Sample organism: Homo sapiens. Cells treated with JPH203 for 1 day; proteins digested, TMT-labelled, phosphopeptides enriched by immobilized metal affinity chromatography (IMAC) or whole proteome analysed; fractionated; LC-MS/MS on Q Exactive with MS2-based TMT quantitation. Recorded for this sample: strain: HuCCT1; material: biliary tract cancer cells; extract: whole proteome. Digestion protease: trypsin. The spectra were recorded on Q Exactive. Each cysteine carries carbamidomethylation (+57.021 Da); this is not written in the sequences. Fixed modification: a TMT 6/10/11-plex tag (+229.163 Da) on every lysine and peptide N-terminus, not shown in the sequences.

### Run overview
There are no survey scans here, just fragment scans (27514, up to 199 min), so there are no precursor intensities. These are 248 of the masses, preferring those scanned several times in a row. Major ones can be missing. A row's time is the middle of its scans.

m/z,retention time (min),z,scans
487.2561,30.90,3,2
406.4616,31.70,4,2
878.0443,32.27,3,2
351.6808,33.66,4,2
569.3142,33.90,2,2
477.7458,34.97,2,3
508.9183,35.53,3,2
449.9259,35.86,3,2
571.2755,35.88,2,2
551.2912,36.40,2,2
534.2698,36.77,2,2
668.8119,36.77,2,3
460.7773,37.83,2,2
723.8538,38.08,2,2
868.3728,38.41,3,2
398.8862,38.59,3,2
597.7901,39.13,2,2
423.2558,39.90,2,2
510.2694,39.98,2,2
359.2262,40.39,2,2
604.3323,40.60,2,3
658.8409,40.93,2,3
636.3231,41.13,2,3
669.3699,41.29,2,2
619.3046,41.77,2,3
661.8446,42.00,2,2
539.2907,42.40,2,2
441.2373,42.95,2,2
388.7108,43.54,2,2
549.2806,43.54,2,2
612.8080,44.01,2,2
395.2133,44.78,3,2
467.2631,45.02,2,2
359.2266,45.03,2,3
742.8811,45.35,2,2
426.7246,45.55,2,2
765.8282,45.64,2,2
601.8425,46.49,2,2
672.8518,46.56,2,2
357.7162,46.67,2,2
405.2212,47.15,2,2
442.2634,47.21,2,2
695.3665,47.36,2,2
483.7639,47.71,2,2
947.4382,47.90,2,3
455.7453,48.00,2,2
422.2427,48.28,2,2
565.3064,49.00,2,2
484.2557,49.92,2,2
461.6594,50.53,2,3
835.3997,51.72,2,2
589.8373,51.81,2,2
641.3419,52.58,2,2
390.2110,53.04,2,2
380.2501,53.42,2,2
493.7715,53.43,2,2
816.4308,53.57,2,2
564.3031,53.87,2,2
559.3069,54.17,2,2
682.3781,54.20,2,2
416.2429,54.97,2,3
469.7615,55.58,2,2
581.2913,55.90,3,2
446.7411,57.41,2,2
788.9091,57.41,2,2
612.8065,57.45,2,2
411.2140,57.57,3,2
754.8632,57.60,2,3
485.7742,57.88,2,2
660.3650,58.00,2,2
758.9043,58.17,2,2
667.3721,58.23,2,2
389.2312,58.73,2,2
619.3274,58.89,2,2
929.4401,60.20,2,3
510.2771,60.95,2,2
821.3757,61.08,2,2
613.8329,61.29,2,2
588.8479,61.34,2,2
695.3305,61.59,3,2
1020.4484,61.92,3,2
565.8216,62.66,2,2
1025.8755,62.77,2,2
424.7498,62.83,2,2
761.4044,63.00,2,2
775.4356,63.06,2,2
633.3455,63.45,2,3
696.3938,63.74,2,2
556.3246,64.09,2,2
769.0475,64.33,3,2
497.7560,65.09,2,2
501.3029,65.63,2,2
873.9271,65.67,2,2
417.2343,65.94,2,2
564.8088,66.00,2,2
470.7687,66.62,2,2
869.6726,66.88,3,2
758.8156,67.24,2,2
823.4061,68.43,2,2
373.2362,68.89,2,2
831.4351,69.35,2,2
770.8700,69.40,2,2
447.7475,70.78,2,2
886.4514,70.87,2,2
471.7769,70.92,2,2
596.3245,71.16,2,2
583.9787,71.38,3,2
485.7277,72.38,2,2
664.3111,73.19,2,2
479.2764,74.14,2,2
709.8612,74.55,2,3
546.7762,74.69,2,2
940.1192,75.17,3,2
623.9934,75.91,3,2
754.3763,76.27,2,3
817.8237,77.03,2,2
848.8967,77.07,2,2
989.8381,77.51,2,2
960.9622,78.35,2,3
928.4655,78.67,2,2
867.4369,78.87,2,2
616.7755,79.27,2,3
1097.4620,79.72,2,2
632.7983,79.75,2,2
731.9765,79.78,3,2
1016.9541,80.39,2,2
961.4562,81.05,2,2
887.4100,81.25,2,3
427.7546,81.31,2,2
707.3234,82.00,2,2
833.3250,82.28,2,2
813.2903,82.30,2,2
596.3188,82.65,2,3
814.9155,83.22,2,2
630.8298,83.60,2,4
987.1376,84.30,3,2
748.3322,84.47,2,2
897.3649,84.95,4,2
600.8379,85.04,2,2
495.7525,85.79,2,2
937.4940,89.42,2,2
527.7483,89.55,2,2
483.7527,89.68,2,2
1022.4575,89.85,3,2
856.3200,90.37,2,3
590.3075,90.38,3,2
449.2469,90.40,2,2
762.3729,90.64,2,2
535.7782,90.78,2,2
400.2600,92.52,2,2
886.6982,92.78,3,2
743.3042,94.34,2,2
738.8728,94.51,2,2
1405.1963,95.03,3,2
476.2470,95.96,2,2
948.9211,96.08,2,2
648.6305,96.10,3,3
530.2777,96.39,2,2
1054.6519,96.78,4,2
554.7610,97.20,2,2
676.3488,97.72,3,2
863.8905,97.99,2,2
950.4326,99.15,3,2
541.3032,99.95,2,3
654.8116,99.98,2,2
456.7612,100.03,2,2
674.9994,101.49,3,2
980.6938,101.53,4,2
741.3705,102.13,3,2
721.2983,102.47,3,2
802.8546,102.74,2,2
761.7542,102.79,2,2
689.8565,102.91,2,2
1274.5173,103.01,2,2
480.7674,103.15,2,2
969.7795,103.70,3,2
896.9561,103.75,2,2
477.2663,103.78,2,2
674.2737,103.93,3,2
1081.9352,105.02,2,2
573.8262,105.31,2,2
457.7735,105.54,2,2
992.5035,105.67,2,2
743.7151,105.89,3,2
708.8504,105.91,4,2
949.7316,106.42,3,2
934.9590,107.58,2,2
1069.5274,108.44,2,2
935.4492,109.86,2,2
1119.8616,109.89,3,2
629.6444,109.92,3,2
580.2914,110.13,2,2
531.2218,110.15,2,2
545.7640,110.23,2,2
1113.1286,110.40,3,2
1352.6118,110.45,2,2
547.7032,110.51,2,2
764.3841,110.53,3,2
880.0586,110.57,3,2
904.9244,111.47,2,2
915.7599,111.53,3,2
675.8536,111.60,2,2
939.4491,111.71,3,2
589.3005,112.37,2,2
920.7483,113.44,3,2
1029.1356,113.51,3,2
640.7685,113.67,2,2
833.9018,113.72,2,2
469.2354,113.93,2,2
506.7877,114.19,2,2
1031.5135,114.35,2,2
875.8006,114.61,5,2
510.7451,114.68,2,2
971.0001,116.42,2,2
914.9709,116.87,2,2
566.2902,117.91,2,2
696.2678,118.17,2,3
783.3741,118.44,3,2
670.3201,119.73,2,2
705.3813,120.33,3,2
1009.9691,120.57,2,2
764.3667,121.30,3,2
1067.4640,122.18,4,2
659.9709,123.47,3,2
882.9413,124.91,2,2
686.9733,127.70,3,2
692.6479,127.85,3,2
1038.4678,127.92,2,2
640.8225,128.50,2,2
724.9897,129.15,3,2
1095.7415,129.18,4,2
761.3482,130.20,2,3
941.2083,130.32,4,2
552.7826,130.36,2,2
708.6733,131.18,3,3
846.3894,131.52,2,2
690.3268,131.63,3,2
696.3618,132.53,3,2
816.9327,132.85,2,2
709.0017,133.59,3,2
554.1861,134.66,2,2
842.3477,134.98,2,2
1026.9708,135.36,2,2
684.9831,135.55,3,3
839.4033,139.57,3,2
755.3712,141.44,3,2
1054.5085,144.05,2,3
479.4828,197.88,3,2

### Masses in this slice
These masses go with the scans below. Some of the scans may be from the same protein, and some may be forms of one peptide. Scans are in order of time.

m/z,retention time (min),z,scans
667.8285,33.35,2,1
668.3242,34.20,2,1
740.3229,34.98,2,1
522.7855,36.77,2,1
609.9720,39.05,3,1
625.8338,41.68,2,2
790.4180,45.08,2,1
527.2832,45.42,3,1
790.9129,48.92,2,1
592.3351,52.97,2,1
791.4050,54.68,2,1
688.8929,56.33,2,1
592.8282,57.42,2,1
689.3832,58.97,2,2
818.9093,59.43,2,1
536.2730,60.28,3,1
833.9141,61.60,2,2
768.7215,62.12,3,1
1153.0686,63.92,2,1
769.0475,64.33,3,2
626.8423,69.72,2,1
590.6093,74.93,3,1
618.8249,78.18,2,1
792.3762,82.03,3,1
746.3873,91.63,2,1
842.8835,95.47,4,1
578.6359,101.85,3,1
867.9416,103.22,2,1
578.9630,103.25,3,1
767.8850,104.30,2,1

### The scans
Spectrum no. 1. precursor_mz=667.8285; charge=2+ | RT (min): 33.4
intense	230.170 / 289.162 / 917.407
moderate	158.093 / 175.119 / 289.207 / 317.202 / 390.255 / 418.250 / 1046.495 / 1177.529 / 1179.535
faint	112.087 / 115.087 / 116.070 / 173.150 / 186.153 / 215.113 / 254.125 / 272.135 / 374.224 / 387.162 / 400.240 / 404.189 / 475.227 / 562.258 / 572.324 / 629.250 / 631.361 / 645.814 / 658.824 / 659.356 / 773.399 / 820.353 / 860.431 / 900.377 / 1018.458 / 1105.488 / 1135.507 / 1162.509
Candidates: {"STPGSNSADGGR": "99%"}
Peak annotations: {"immonium R-NH3": 112.087, "y1-NH3": 158.093, "y1": 175.119, "y2-NH3": 215.113, "intact tag": 230.170, "y3-NH3": 272.135, "y3": 289.162, "a1": 289.207, "b1": 317.202, "y4-NH3": 387.162, "a2": 390.255, "b2-H2O": 400.240, "y4": 404.189, "b2": 418.250, "y5": 475.227, "y6": 562.258, "b4": 572.324, "a5": 631.361, "parent-H2O²⁺": 658.824, "b5": 659.356, "b6": 773.399, "y9": 820.353, "b7": 860.431, "y10-NH3": 900.377, "y10": 917.407, "y11": 1018.458, "b9": 1046.495}

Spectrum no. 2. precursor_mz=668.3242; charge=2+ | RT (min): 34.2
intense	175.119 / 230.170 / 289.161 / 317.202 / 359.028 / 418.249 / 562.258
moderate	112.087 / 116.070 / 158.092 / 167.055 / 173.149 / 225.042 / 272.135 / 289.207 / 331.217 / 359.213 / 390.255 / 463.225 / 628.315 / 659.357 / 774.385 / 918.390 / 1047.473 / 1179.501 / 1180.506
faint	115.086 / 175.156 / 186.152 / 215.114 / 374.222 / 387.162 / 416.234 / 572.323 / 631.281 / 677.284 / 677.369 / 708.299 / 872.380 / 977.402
Relative to scan 1, this peptide measures about 0.99 Da heavier. Recurring here: that scan's b1, b2, b4, b5, y1, y3 and y6. Shifted by that mass: scan 1's b6 to 774.385, b9 to 1047.473, y10 to 918.390.
Candidates: {"STPGSN[+0.9840]SADGGR": "90%"}
Peak annotations: {"immonium R-NH3": 112.087, "y1-NH3": 158.092, "y1": 175.119, "y2-NH3": 215.114, "intact tag": 230.170, "y3-NH3": 272.135, "y3": 289.161, "a1": 289.207, "b1": 317.202, "y4-NH3": 387.162, "a2": 390.255, "b2": 418.249, "y6": 562.258, "b4": 572.323, "b5": 659.357, "y7": 677.284, "b6": 774.385, "y10": 918.390, "b9": 1047.473}

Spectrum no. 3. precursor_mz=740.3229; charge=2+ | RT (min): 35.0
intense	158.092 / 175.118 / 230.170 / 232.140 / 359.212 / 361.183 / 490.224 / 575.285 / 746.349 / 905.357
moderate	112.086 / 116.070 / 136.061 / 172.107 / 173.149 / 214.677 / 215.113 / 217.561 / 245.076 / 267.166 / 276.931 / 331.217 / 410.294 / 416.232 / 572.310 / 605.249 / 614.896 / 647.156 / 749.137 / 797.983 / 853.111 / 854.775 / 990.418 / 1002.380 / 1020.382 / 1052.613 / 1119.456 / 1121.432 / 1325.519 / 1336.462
Candidates: {"ETN[+0.9840]GNEDEEGR": "99%"}
Peak annotations: {"immonium R-NH3": 112.086, "y1-NH3": 158.092, "y1": 175.118, "y2-NH3": 215.113, "intact tag": 230.170, "y2": 232.140, "int(ED)": 245.076, "a1": 331.217, "b1": 359.212, "y3": 361.183, "y4": 490.224, "b3": 575.285, "y5": 605.249, "b5": 746.349, "y8": 905.357, "b7": 990.418, "y9-H2O": 1002.380, "y9": 1020.382, "b8": 1119.456, "y10": 1121.432}

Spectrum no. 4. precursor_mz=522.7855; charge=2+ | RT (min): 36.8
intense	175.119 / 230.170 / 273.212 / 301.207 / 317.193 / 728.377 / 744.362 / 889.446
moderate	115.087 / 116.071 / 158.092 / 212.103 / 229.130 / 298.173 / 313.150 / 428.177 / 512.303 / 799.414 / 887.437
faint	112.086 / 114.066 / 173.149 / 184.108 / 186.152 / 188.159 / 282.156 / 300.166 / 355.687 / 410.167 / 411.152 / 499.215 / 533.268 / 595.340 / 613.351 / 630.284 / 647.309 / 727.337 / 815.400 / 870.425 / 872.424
Candidates: {"APNTDAAR": "99%"}
Peak annotations: {"immonium R-NH3": 112.086, "y1-NH3": 158.092, "y1": 175.119, "int(PN-CO)": 184.108, "int(PN)": 212.103, "y2-NH3": 229.130, "intact tag": 230.170, "a1": 273.212, "y3-NH3": 300.166, "b1": 301.207, "int(PNT)": 313.150, "y3": 317.193, "int(PNTD)": 428.177, "int(PNTDA)": 499.215, "b3": 512.303, "y5": 533.268, "b4-H2O": 595.340, "b4": 613.351, "y6-NH3": 630.284, "y6": 647.309, "y7-NH3": 727.337, "b5": 728.377, "y7": 744.362, "b6": 799.414}

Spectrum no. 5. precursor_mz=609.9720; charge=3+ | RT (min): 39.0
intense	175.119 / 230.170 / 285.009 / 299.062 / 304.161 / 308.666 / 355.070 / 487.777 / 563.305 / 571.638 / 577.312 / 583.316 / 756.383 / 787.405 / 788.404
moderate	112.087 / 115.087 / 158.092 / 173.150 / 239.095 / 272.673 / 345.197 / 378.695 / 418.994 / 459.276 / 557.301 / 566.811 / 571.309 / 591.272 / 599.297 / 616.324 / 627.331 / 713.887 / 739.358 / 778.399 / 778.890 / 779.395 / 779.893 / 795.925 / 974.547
Candidates: {"DRDAS[+79.9663]PSKEER": "99%"}
Peak annotations: {"immonium R-NH3": 112.087, "y1-NH3": 158.092, "y1": 175.119, "intact tag": 230.170, "y2": 304.161, "b3²⁺": 308.666, "b1": 345.197, "b5-H3PO4²⁺": 378.695, "y6²⁺": 487.777, "parent-H3PO4³⁺": 577.312, "b3-NH3": 599.297, "b3": 616.324, "b9-H3PO4²⁺": 713.887, "b5-H3PO4": 756.383, "y6": 974.547}

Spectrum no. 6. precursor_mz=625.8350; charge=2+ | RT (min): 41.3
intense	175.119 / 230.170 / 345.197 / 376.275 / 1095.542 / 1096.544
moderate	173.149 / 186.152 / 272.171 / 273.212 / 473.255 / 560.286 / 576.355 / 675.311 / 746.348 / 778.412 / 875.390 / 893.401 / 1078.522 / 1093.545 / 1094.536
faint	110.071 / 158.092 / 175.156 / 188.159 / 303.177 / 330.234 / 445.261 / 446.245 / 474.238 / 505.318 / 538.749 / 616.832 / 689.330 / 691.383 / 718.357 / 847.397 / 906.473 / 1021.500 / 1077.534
Candidates: {"DQSN[+0.9840]AEK": "95%"}
Peak annotations: {"intact tag": 230.170, "b1": 345.197, "y1": 376.275, "a2": 445.261, "b2": 473.255, "y2": 505.318, "b3": 560.286, "y3": 576.355, "parent-H2O²⁺": 616.832, "b4": 675.311, "y4": 691.383, "a5": 718.357, "b5": 746.348, "y5": 778.412, "a6": 847.397, "b6": 875.390, "y6": 906.473}

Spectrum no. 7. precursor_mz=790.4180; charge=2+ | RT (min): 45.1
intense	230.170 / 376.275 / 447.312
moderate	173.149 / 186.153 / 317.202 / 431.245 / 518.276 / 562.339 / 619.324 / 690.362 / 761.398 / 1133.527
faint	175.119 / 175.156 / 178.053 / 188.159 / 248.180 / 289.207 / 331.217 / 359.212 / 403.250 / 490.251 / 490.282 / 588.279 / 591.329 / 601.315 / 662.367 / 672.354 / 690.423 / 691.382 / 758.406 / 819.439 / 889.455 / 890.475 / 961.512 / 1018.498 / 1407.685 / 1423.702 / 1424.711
Candidates: {"SNSTAAQEDAK": "99%"}
Peak annotations: {"intact tag": 230.170, "a1": 289.207, "b1": 317.202, "y1": 376.275, "a2": 403.250, "b2": 431.245, "y2": 447.312, "a3": 490.282, "b3": 518.276, "y3": 562.339, "a4": 591.329, "b4-H2O": 601.315, "b4": 619.324, "a5": 662.367, "b5-H2O": 672.354, "b5": 690.362, "y4": 691.382, "b6": 761.398, "y5": 819.439, "b7": 889.455, "y6": 890.475, "y7": 961.512, "b8": 1018.498, "b9": 1133.527}

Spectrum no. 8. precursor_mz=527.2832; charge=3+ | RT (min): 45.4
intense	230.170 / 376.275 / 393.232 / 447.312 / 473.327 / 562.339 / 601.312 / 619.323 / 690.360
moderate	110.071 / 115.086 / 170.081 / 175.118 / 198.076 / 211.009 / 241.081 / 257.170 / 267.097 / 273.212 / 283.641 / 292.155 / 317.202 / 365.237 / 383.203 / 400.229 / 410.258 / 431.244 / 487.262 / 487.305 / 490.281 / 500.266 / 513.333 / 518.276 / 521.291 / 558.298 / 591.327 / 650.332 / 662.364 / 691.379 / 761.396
The same neutral mass as scan 7, at another charge and at about the same time. Shared peaks include scan 7's b3, b4, b5, b6, y1, y2, y3 and y4.
Candidates: {"SNSTAAQEDAK": "99%"}
Peak annotations: {"intact tag": 230.170, "b1": 317.202, "y1": 376.275, "b2": 431.244, "y2": 447.312, "a3": 490.281, "b3-H2O": 500.266, "b3": 518.276, "y3": 562.339, "a4": 591.327, "b4-H2O": 601.312, "b4": 619.323, "a5": 662.364, "b5": 690.360, "y4": 691.379, "b6": 761.396}

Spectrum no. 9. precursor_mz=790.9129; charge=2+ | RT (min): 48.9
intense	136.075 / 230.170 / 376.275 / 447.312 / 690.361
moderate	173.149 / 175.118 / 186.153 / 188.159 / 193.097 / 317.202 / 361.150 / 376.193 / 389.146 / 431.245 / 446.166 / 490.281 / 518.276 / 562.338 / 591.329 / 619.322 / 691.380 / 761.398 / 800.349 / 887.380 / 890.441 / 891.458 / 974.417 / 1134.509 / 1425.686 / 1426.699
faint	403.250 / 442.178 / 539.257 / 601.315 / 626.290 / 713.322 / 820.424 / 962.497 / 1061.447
Compared with scan 8, the neutral mass is about 0.98 Da heavier. Recurring here: that scan's b3, b4, b5, b6, y1, y2, y3 and y4.
Candidates: {"SNSTAAQ[+0.9840]EDAK": "99%"}
Peak annotations: {"intact tag": 230.170, "b1": 317.202, "y1": 376.275, "a2": 403.250, "b2": 431.245, "y2": 447.312, "a3": 490.281, "b3": 518.276, "y3": 562.338, "a4": 591.329, "b4-H2O": 601.315, "b4": 619.322, "b5": 690.361, "y4": 691.380, "b6": 761.398, "y5": 820.424, "b7": 890.441, "y6": 891.458, "y7": 962.497, "b9": 1134.509}

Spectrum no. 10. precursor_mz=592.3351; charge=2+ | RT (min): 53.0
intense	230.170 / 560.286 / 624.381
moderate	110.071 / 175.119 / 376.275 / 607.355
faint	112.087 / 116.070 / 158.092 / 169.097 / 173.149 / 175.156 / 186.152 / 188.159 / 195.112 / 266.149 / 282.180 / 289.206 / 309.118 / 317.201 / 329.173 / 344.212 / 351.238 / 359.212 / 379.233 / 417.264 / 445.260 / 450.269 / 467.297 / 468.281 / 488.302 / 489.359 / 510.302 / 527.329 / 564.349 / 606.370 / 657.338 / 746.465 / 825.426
Candidates: {"SQDPPALAR": "99%"}
Peak annotations: {"immonium R-NH3": 112.087, "y1-NH3": 158.092, "int(PA)": 169.097, "y1": 175.119, "int(PP)": 195.112, "intact tag": 230.170, "int(PPA)": 266.149, "int(PAL)": 282.180, "a1": 289.206, "b1": 317.201, "int(PPAL)": 379.233, "a2": 417.264, "b2": 445.260, "int(PPALA)": 450.269, "y5-NH3": 510.302, "y5": 527.329, "b3": 560.286, "y6-NH3": 607.355, "y6": 624.381, "b4": 657.338, "b6": 825.426}

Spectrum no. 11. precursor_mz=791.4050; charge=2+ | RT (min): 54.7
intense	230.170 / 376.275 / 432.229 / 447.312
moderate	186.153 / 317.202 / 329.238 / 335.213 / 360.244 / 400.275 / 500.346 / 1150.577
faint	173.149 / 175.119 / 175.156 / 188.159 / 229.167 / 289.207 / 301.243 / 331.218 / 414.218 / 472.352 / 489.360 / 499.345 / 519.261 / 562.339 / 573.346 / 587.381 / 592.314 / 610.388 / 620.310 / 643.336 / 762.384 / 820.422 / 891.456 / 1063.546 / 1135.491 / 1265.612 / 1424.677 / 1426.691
Against scan 9, the neutral mass is about 0.98 Da heavier. Recurring here: scan 9's b1, y1, y2, y3, y5 and y6. Moved by the same mass: scan 9's b2 to 432.229, b3 to 519.261, b4 to 620.310, b6 to 762.384, b9 to 1135.491.
Candidates: {"SN[+0.9840]STAAQ[+0.9840]EDAK": "99%"}
Peak annotations: {"intact tag": 230.170, "a1": 289.207, "b1": 317.202, "y1": 376.275, "b2-H2O": 414.218, "b2": 432.229, "y2": 447.312, "b3": 519.261, "y3": 562.339, "a4": 592.314, "b4": 620.310, "b6": 762.384, "y5": 820.422, "y6": 891.456, "y8": 1063.546, "b9": 1135.491, "y9": 1150.577, "y10": 1265.612}

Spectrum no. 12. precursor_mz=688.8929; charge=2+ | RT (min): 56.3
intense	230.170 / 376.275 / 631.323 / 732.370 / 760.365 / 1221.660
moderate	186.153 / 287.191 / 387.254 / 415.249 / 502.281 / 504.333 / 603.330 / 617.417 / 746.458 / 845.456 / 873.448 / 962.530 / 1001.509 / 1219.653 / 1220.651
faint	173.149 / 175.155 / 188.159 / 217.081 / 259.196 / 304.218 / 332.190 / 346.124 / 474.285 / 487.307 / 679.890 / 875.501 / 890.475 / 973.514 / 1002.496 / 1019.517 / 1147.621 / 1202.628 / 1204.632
Candidates: {"GQSEEIQK": "99%"}
Peak annotations: {"int(SE)": 217.081, "intact tag": 230.170, "a1": 259.196, "b1": 287.191, "int(SEE)": 346.124, "y1": 376.275, "a2": 387.254, "b2": 415.249, "a3": 474.285, "y2-NH3": 487.307, "b3": 502.281, "y2": 504.333, "a4": 603.330, "y3": 617.417, "b4": 631.323, "parent-H2O²⁺": 679.890, "a5": 732.370, "y4": 746.458, "b5": 760.365, "a6": 845.456, "b6": 873.448, "y5": 875.501, "y6": 962.530, "a7": 973.514, "b7": 1001.509}

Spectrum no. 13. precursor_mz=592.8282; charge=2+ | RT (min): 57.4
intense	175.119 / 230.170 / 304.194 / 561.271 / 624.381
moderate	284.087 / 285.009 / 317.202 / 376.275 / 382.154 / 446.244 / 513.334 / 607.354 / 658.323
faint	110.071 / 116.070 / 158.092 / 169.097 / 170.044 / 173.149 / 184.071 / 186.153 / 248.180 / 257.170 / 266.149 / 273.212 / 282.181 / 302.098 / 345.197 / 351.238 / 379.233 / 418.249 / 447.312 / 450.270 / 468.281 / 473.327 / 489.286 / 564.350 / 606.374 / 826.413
Compared with scan 10, the neutral mass is about 0.99 Da heavier. Shared peaks include scan 10's b1, y1 and y6. Moved by the same mass: that scan's b2 to 446.244, b3 to 561.271, b4 to 658.323, b6 to 826.413.
Candidates: {"SQ[+0.9840]DPPALAR": "99%"}
Peak annotations: {"y1-NH3": 158.092, "int(PA)": 169.097, "y1": 175.119, "intact tag": 230.170, "int(PPA)": 266.149, "int(PAL)": 282.181, "b1": 317.202, "int(PPAL)": 379.233, "a2": 418.249, "b2": 446.244, "int(PPALA)": 450.270, "b3": 561.271, "y6-NH3": 607.354, "y6": 624.381, "b4": 658.323, "b6": 826.413}

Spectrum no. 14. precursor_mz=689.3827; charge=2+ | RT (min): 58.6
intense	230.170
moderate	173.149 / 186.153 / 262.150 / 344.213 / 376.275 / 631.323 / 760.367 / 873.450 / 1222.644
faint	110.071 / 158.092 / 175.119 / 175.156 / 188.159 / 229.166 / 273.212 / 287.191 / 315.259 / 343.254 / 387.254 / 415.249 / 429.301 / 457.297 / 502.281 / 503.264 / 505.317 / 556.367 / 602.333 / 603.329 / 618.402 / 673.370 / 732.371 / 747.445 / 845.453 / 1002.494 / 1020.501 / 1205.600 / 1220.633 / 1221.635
Relative to scan 12, this peptide measures about 0.98 Da heavier. Recurring here: that scan's b1, b2, b3, b4, b5, b6 and y1. Shifted by that mass: scan 12's b7 to 1002.494, y2 to 505.317, y3 to 618.402, y4 to 747.445.
Candidates: {"GQSEEIQ[+0.9840]K": "99%"}
Peak annotations: {"intact tag": 230.170, "b1": 287.191, "y1": 376.275, "a2": 387.254, "b2": 415.249, "b3": 502.281, "y2": 505.317, "a4": 603.329, "y3": 618.402, "b4": 631.323, "a5": 732.371, "y4": 747.445, "b5": 760.367, "a6": 845.453, "b6": 873.450, "b7": 1002.494}

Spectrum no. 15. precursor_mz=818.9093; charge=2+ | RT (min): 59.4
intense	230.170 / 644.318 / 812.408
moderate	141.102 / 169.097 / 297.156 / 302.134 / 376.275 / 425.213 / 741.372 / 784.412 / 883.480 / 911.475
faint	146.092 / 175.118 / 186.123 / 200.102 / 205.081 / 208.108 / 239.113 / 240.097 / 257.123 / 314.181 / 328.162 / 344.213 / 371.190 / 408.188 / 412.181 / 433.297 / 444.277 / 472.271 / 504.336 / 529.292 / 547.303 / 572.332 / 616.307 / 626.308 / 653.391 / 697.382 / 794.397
Candidates: {"GGQGDPAVPAQQPAD": "99%"}
Peak annotations: {"int(PA-CO)": 141.102, "int(PA)": 169.097, "int(AQ)": 200.102, "y2": 205.081, "intact tag": 230.170, "int(QQ)": 257.123, "int(PAQ)": 297.156, "y3": 302.134, "int(AQQ)": 328.162, "b2": 344.213, "y4-H2O": 412.181, "int(PAQQ)": 425.213, "a3": 444.277, "b3": 472.271, "b4": 529.292, "b5-H2O": 626.308, "b5": 644.318, "b6": 741.372, "a7": 784.412, "b7-H2O": 794.397, "b7": 812.408, "a8": 883.480, "b8": 911.475}

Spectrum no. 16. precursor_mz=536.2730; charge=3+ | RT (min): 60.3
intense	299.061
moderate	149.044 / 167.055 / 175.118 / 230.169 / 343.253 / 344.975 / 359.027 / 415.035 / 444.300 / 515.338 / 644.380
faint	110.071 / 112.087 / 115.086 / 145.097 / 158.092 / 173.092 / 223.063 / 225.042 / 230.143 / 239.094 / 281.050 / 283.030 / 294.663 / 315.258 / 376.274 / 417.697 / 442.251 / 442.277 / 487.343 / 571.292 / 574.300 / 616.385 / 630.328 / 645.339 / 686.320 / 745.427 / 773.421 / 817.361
Candidates: {"LTAEEMDEQRR": "99%"}
Peak annotations: {"immonium R-NH3": 112.087, "y1-NH3": 158.092, "y1": 175.118, "y3²⁺": 230.143, "intact tag": 230.169, "y4²⁺": 294.663, "a1": 315.258, "b1": 343.253, "y6²⁺": 417.697, "y3-NH3": 442.251, "b2": 444.300, "a3": 487.343, "b3": 515.338, "y4-NH3": 571.292, "a4": 616.385, "b4": 644.380, "y5-NH3": 686.320, "a5": 745.427, "b5": 773.421, "y6-NH3": 817.361}

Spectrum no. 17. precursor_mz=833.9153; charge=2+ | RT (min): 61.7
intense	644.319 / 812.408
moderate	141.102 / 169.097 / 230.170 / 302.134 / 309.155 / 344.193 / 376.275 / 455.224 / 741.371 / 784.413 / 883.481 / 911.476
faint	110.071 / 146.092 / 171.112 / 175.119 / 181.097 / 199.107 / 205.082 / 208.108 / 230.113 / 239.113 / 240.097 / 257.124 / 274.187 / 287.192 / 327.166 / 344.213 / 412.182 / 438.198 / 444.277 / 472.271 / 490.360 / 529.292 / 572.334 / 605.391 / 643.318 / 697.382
Candidates: {"GGQGDPAVPTQQPAD": "99%"}
Peak annotations: {"int(PA-CO)": 141.102, "int(PA)": 169.097, "int(AV)": 171.112, "int(PT-H2O)": 181.097, "int(PT)": 199.107, "y2": 205.082, "int(TQ)": 230.113, "intact tag": 230.170, "int(QQ)": 257.124, "b1": 287.192, "y3": 302.134, "int(PTQ-H2O)": 309.155, "int(PTQ)": 327.166, "b2": 344.213, "y4-H2O": 412.182, "a3": 444.277, "int(PTQQ)": 455.224, "b3": 472.271, "b4": 529.292, "b5": 644.319, "b6": 741.371, "a7": 784.413, "b7": 812.408, "a8": 883.481, "b8": 911.476}

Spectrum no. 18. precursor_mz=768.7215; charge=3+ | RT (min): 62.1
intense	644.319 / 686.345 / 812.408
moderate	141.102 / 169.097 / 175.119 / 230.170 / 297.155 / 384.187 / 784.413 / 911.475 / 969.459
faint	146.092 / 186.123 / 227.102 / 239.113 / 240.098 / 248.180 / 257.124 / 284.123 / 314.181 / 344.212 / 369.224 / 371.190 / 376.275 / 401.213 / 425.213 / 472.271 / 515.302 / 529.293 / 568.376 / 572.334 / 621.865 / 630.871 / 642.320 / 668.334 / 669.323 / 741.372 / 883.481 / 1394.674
Compared with scan 15, the neutral mass is about 667.34 Da heavier. Recurring here: scan 15's b2, b3, b4, b5, b6, b7 and b8. Shifted by that mass: that scan's y3 to 969.459 (y9 here).
Candidates: {"GGQGDPAVPAQQPADPSTPER": "99%"}
Peak annotations: {"int(PA-CO)": 141.102, "int(PA)": 169.097, "y1": 175.119, "int(PE)": 227.102, "intact tag": 230.170, "int(QQ)": 257.124, "int(DPA)": 284.123, "int(PAQ)": 297.155, "b2": 344.212, "y3-NH3": 384.187, "y3": 401.213, "int(PAQQ)": 425.213, "b3": 472.271, "b4": 529.293, "b5": 644.319, "y6-H2O": 668.334, "y6-NH3": 669.323, "y6": 686.345, "b6": 741.372, "a7": 784.413, "b7": 812.408, "a8": 883.481, "b8": 911.475, "y9": 969.459}

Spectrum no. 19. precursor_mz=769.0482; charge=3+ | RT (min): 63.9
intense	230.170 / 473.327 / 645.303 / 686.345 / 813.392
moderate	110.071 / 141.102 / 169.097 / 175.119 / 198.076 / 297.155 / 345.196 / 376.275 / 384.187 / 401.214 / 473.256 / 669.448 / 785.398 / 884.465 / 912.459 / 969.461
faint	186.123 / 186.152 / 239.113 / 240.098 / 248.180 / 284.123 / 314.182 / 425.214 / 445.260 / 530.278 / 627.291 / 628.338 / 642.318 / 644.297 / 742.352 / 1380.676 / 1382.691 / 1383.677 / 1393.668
Against scan 18, this peptide measures about 0.98 Da heavier. The peaks in common include scan 18's y1, y3, y6 and y9. Shifted by that mass: that scan's b3 to 473.256, b4 to 530.278, b5 to 645.303, b6 to 742.352, b7 to 813.392.
Candidates: {"GGQ[+0.9840]GDPAVPAQQPADPSTPER": "65%"}
Peak annotations: {"int(PA-CO)": 141.102, "int(PA)": 169.097, "y1": 175.119, "intact tag": 230.170, "int(DPA)": 284.123, "int(PAQ)": 297.155, "y3-NH3": 384.187, "y3": 401.214, "int(PAQQ)": 425.214, "a3": 445.260, "b3": 473.256, "b4": 530.278, "b5-H2O": 627.291, "b5": 645.303, "y6": 686.345, "b6": 742.352, "a7": 785.398, "b7": 813.392, "a8": 884.465, "b8": 912.459, "y9": 969.461, "y13": 1393.668}

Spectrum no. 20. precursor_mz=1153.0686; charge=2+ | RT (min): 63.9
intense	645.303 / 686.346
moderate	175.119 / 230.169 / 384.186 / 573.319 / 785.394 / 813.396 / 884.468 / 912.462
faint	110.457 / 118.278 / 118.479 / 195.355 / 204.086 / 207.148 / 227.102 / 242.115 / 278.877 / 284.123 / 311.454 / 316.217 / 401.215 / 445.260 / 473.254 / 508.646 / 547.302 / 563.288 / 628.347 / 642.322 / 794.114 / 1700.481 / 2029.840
Relative to scan 18, this peptide measures about 0.98 Da heavier. Recurring here: scan 18's y1, y3 and y6. Moved by the same mass: that scan's b3 to 473.254, b5 to 645.303, b7 to 813.396, b8 to 912.462.
Candidates: {"GGQ[+0.9840]GDPAVPAQQPADPSTPER": "85%"}
Peak annotations: {"y1": 175.119, "int(PE)": 227.102, "intact tag": 230.169, "int(DPA)": 284.123, "a2": 316.217, "y3-NH3": 384.186, "y3": 401.215, "a3": 445.260, "b3": 473.254, "b5": 645.303, "y6": 686.346, "a7": 785.394, "b7": 813.396, "a8": 884.468, "b8": 912.462}

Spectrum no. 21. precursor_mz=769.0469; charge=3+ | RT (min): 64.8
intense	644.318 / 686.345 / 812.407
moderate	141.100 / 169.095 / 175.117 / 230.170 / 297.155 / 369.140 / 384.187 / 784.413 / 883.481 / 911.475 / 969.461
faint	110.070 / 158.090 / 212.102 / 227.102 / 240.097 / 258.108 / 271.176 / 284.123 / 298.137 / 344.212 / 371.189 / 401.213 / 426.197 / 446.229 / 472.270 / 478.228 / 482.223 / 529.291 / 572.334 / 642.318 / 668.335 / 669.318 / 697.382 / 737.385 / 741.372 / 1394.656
Candidates: {"GGQGDPAVPAQ[+0.9840]QPADPSTPER": "50%", "GGQGDPAVPAQQ[+0.9840]PADPSTPER": "45%"}
The site of the modification is ambiguous.
Peak annotations, assuming the first: {"int(PA-CO)": 141.100, "y1-NH3": 158.090, "int(PA)": 169.095, "y1": 175.117, "int(PE)": 227.102, "intact tag": 230.170, "int(Q[+0.9840]Q)": 258.108, "int(DPA)": 284.123, "int(QPA)": 297.155, "int(PAQ[+0.9840])": 298.137, "b2": 344.212, "y3-NH3": 384.187, "y3": 401.213, "int(PAQ[+0.9840]Q)": 426.197, "b3": 472.270, "b4": 529.291, "b5": 644.318, "y6-H2O": 668.335, "y6-NH3": 669.318, "y6": 686.345, "b6": 741.372, "a7": 784.413, "b7": 812.407, "a8": 883.481, "b8": 911.475, "y9": 969.461, "y13": 1394.656}

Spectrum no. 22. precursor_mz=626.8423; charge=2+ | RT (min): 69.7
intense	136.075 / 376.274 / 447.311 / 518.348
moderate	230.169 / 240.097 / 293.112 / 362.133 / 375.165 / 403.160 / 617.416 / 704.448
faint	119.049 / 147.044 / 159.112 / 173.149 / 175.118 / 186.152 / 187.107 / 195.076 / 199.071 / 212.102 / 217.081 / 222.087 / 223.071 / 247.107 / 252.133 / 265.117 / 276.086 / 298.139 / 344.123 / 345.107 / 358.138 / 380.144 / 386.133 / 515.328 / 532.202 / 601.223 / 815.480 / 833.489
Candidates: no reliable match

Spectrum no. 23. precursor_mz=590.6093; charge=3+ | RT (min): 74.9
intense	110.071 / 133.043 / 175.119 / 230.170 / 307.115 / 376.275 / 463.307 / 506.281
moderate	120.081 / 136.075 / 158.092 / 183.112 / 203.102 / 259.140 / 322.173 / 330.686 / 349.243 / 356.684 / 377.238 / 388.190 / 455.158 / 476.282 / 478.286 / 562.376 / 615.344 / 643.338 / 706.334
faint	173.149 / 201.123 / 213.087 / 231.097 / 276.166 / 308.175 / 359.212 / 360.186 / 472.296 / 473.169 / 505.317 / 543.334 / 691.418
Candidates: {"FEHCNFN[+0.9840]DVTTR": "95%"}
Peak annotations: {"immonium H": 110.071, "immonium F": 120.081, "immonium C(cam)": 133.043, "y1-NH3": 158.092, "y1": 175.119, "int(VT-H2O)": 183.112, "int(VT)": 201.123, "int(TT)": 203.102, "intact tag": 230.170, "y2-NH3": 259.140, "y2": 276.166, "b3²⁺": 322.173, "a1": 349.243, "y3-NH3": 360.186, "b1": 377.238, "y4": 476.282, "a2": 478.286, "b2": 506.281, "a3": 615.344, "b3": 643.338, "y6": 706.334}

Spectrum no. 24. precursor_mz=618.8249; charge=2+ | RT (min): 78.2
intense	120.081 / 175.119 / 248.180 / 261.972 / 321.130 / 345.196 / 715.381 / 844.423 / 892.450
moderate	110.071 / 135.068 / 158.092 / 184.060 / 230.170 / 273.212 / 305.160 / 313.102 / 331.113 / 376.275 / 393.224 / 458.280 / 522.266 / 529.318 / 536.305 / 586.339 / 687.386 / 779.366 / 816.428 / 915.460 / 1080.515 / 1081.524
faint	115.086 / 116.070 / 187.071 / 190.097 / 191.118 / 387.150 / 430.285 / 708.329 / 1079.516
Candidates: {"DLAGEEAFR": "99%"}
Peak annotations: {"immonium F": 120.081, "y1-NH3": 158.092, "y1": 175.119, "int(GE)": 187.071, "intact tag": 230.170, "y2-NH3": 305.160, "b1": 345.196, "int(AGEE)": 387.150, "y3": 393.224, "a2": 430.285, "b2": 458.280, "y4": 522.266, "b3": 529.318, "b4": 586.339, "a5": 687.386, "y6": 708.329, "b5": 715.381, "y7": 779.366, "a6": 816.428, "b6": 844.423, "y8": 892.450, "b7": 915.460}

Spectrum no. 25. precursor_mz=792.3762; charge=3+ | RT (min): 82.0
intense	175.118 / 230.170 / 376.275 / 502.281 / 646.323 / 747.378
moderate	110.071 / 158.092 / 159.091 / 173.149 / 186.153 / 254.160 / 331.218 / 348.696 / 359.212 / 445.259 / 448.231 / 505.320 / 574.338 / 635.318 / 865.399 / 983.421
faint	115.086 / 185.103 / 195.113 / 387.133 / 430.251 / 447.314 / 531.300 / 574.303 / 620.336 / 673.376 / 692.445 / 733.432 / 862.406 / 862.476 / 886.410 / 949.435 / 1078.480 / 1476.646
Candidates: {"EATDPRPCEVEN[+0.9840]AVESWR": "99%"}
Peak annotations: {"y1-NH3": 158.092, "immonium W": 159.091, "y1": 175.118, "intact tag": 230.170, "a1": 331.218, "b1": 359.212, "int(PCE)": 387.133, "b2": 430.251, "y3": 448.231, "b3": 531.300, "b4": 646.323, "y6": 747.378, "y7": 862.406, "y14²⁺": 865.399, "y12": 1476.646}

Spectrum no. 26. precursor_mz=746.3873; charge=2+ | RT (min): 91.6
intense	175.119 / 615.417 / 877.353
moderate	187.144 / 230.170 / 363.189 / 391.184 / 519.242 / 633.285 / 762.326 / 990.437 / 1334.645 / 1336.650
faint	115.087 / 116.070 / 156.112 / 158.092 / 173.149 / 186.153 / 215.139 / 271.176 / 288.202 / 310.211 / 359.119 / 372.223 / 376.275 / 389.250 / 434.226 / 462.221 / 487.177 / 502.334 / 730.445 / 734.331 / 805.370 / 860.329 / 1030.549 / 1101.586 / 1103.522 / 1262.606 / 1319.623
Candidates: unassigned

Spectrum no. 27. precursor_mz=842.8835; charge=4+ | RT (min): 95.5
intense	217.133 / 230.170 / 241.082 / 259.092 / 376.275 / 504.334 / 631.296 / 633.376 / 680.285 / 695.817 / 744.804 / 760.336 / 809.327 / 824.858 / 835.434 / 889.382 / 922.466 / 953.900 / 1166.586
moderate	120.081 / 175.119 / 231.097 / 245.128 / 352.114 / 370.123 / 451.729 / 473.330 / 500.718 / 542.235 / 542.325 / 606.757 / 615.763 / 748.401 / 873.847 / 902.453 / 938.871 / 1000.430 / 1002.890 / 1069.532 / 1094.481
Candidates: {"RSSTS[+79.9663]GDTEEEEEEEVVPFSSDEQK": "35%", "RSS[+79.9663]TSGDTEEEEEEEVVPFSSDEQK": "20%", "RS[+79.9663]STSGDTEEEEEEEVVPFSSDEQK": "15%", "RSST[+79.9663]SGDTEEEEEEEVVPFSSDEQK": "15%"}
The site of the modification is ambiguous.
Peak annotations, assuming the first: {"immonium F": 120.081, "int(PF-CO)": 217.133, "intact tag": 230.170, "int(TE)": 231.097, "int(EE-H2O)": 241.082, "int(PF)": 245.128, "int(EE)": 259.092, "y1": 376.275, "b7-H3PO4²⁺": 451.729, "b7²⁺": 500.718, "y2": 504.334, "b8-H2O²⁺": 542.235, "b3-H2O": 542.325, "b9-H2O²⁺": 606.757, "b9²⁺": 615.763, "b10-H3PO4²⁺": 631.296, "y3": 633.376, "b10²⁺": 680.285, "b11-H3PO4²⁺": 695.817, "b11²⁺": 744.804, "y4": 748.401, "b12-H3PO4²⁺": 760.336, "b12²⁺": 809.327, "b13-H3PO4²⁺": 824.858, "y5": 835.434, "b13²⁺": 873.847, "b14-H3PO4²⁺": 889.382, "b7-H3PO4": 902.453, "y6": 922.466, "b15-H3PO4²⁺": 953.900, "b7": 1000.430, "b15²⁺": 1002.890, "y7": 1069.532, "y8": 1166.586}

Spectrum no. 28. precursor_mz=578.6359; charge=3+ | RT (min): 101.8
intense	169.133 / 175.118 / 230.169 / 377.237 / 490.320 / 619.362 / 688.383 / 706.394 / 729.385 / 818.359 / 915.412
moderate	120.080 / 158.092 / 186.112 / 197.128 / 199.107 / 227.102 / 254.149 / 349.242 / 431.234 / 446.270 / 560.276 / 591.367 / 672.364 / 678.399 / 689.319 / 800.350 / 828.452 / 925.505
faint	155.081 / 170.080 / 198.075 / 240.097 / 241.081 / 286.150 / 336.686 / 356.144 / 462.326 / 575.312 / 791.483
Candidates: {"FLESLPEEEQQR": "99%"}
Peak annotations: {"immonium F": 120.080, "y1-NH3": 158.092, "y1": 175.118, "int(PE-CO)": 199.107, "int(PE)": 227.102, "intact tag": 230.169, "y2-NH3": 286.150, "a1": 349.242, "int(PEE)": 356.144, "b1": 377.237, "y3": 431.234, "a2": 462.326, "b2": 490.320, "y4": 560.276, "a3": 591.367, "b3": 619.362, "a4": 678.399, "b4-H2O": 688.383, "y5": 689.319, "b4": 706.394, "y6-H2O": 800.350, "y6": 818.359, "y7": 915.412}

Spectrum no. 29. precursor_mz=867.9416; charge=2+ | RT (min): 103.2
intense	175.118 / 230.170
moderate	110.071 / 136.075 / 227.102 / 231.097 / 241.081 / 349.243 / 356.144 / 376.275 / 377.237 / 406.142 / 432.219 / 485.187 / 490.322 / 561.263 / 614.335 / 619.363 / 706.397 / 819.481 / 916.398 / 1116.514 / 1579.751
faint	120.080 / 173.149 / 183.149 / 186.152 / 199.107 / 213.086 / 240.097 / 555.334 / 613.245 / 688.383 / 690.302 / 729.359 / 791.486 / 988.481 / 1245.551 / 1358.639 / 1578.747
Compared with scan 28, this peptide measures about 0.98 Da heavier. Recurring here: scan 28's b1, b2, b3, b4 and y1. Shifted by that mass: scan 28's y3 to 432.219, y4 to 561.263, y5 to 690.302, y7 to 916.398.
Candidates: {"FLESLPEEEQQ[+0.9840]R": "60%", "FLESLPEEEQ[+0.9840]QR": "35%"}
The site of the modification is ambiguous.
Peak annotations, assuming the first: {"immonium F": 120.080, "y1": 175.118, "int(PE-CO)": 199.107, "int(PE)": 227.102, "intact tag": 230.170, "a1": 349.243, "int(PEE)": 356.144, "b1": 377.237, "y3": 432.219, "int(PEEE)": 485.187, "b2": 490.322, "y4": 561.263, "int(PEEEQ)": 613.245, "b3": 619.363, "b4-H2O": 688.383, "y5": 690.302, "b4": 706.397, "a5": 791.486, "b5": 819.481, "y7": 916.398, "y9": 1116.514, "y10": 1245.551, "y11": 1358.639}

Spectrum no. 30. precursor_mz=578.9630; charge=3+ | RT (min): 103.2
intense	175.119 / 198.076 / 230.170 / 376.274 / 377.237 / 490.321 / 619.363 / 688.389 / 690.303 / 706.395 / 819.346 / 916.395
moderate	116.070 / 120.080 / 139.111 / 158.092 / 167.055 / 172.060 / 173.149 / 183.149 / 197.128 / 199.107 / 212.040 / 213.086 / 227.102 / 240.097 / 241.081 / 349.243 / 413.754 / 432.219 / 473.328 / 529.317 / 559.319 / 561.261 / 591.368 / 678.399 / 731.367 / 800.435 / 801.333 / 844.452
Compared with scan 28, the neutral mass is about 0.98 Da heavier. Shared peaks include that scan's b1, b2, b3, b4 and y1. Moved by the same mass: scan 28's y3 to 432.219, y4 to 561.261, y5 to 690.303, y6 to 819.346, y7 to 916.395.
Candidates: {"FLESLPEEEQQ[+0.9840]R": "65%", "FLESLPEEEQ[+0.9840]QR": "35%"}
The site of the modification is ambiguous.
Peak annotations, assuming the first: {"immonium F": 120.080, "y1-NH3": 158.092, "y1": 175.119, "int(PE-CO)": 199.107, "int(PE)": 227.102, "intact tag": 230.170, "a1": 349.243, "b1": 377.237, "y3": 432.219, "b2": 490.321, "y4": 561.261, "a3": 591.368, "b3": 619.363, "a4": 678.399, "b4-H2O": 688.389, "y5": 690.303, "b4": 706.395, "y6-H2O": 801.333, "y6": 819.346, "y7": 916.395}

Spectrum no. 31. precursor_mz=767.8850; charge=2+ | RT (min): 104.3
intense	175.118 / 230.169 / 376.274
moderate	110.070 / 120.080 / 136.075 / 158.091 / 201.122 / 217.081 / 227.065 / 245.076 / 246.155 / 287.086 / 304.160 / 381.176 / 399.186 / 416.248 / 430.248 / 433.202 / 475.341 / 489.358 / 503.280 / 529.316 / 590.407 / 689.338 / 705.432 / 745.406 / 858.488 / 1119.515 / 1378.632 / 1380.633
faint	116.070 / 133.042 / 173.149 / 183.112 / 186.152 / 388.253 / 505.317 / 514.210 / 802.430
Candidates: {"WSLELEDQ[+0.9840]ER": "99%"}
Peak annotations: {"y1-NH3": 158.091, "y1": 175.118, "intact tag": 230.169, "y2": 304.160, "a1": 388.253, "b1": 416.248, "y3": 433.202, "b2": 503.280, "b4": 745.406, "b5": 858.488, "y9": 1119.515}

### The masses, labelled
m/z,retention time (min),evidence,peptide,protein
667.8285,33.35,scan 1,STPGSNSADGGR,ZNF185
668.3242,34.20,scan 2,STPGSN[+0.9840]SADGGR,ZNF185
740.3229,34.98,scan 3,ETN[+0.9840]GNEDEEGR,DDX23
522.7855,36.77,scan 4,APNTDAAR,ZNF185
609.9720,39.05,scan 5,DRDAS[+79.9663]PSKEER,DDX23
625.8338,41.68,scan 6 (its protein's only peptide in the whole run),DQSN[+0.9840]AEK,OSBPL9 (rests on one peptide)
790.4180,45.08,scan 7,SNSTAAQEDAK,ZNF185
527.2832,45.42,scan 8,SNSTAAQEDAK,ZNF185
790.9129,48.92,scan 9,SNSTAAQ[+0.9840]EDAK,ZNF185
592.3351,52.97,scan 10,SQDPPALAR,ZNF185
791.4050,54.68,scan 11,SN[+0.9840]STAAQ[+0.9840]EDAK,ZNF185
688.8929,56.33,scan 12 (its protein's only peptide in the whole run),GQSEEIQK,RPL24 (rests on one peptide)
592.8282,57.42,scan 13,SQ[+0.9840]DPPALAR,ZNF185
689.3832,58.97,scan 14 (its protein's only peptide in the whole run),GQSEEIQ[+0.9840]K,RPL24 (rests on one peptide)
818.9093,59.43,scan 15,GGQGDPAVPAQQPAD,ZNF185
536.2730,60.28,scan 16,LTAEEMDEQRR,IQGAP3
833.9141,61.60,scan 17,GGQGDPAVPTQQPAD,ZNF185
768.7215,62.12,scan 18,GGQGDPAVPAQQPADPSTPER,ZNF185
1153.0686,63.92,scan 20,GGQ[+0.9840]GDPAVPAQQPADPSTPER,ZNF185
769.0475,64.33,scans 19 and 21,GGQ[+0.9840]GDPAVPAQQPADPSTPER (uncertain),"ZNF185, if the peptide is right"
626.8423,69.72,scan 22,not assigned,-
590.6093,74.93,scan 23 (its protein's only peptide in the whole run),FEHCNFN[+0.9840]DVTTR,CD59 (rests on one peptide)
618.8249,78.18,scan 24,DLAGEEAFR,ZNF185
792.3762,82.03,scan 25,EATDPRPCEVEN[+0.9840]AVESWR,CAPZA2
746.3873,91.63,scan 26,not assigned,-
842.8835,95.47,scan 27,RSSTS[+79.9663]GDTEEEEEEEVVPFSSDEQK (site uncertain),ZNF185
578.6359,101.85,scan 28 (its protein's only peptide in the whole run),FLESLPEEEQQR,UBTF (rests on one peptide)
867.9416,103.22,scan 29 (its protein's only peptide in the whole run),FLESLPEEEQQ[+0.9840]R (site uncertain),UBTF (rests on one peptide)
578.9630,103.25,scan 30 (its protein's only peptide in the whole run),FLESLPEEEQQ[+0.9840]R (site uncertain),UBTF (rests on one peptide)
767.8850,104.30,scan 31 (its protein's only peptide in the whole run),WSLELEDQ[+0.9840]ER,NUP62 (rests on one peptide)

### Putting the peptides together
- Scans 1, 2, 4, 7, 8, 9, 10, 11, 13, 15, 17, 18, 20, 21, 24 and 27: 9 peptides of Zinc finger protein 185 (ZNF185, O15231). These scans cover residues 151-175, 231-251, 324-340, 388-398, 430-450 and 496-510 of its 689 residues. Scan 19 may belong here too.
- Scans 3 and 5: 2 peptides of Probable ATP-dependent RNA helicase DDX23 (DDX23, Q9BUQ8). These scans cover residues 10-20 and 224-234 of its 820 residues.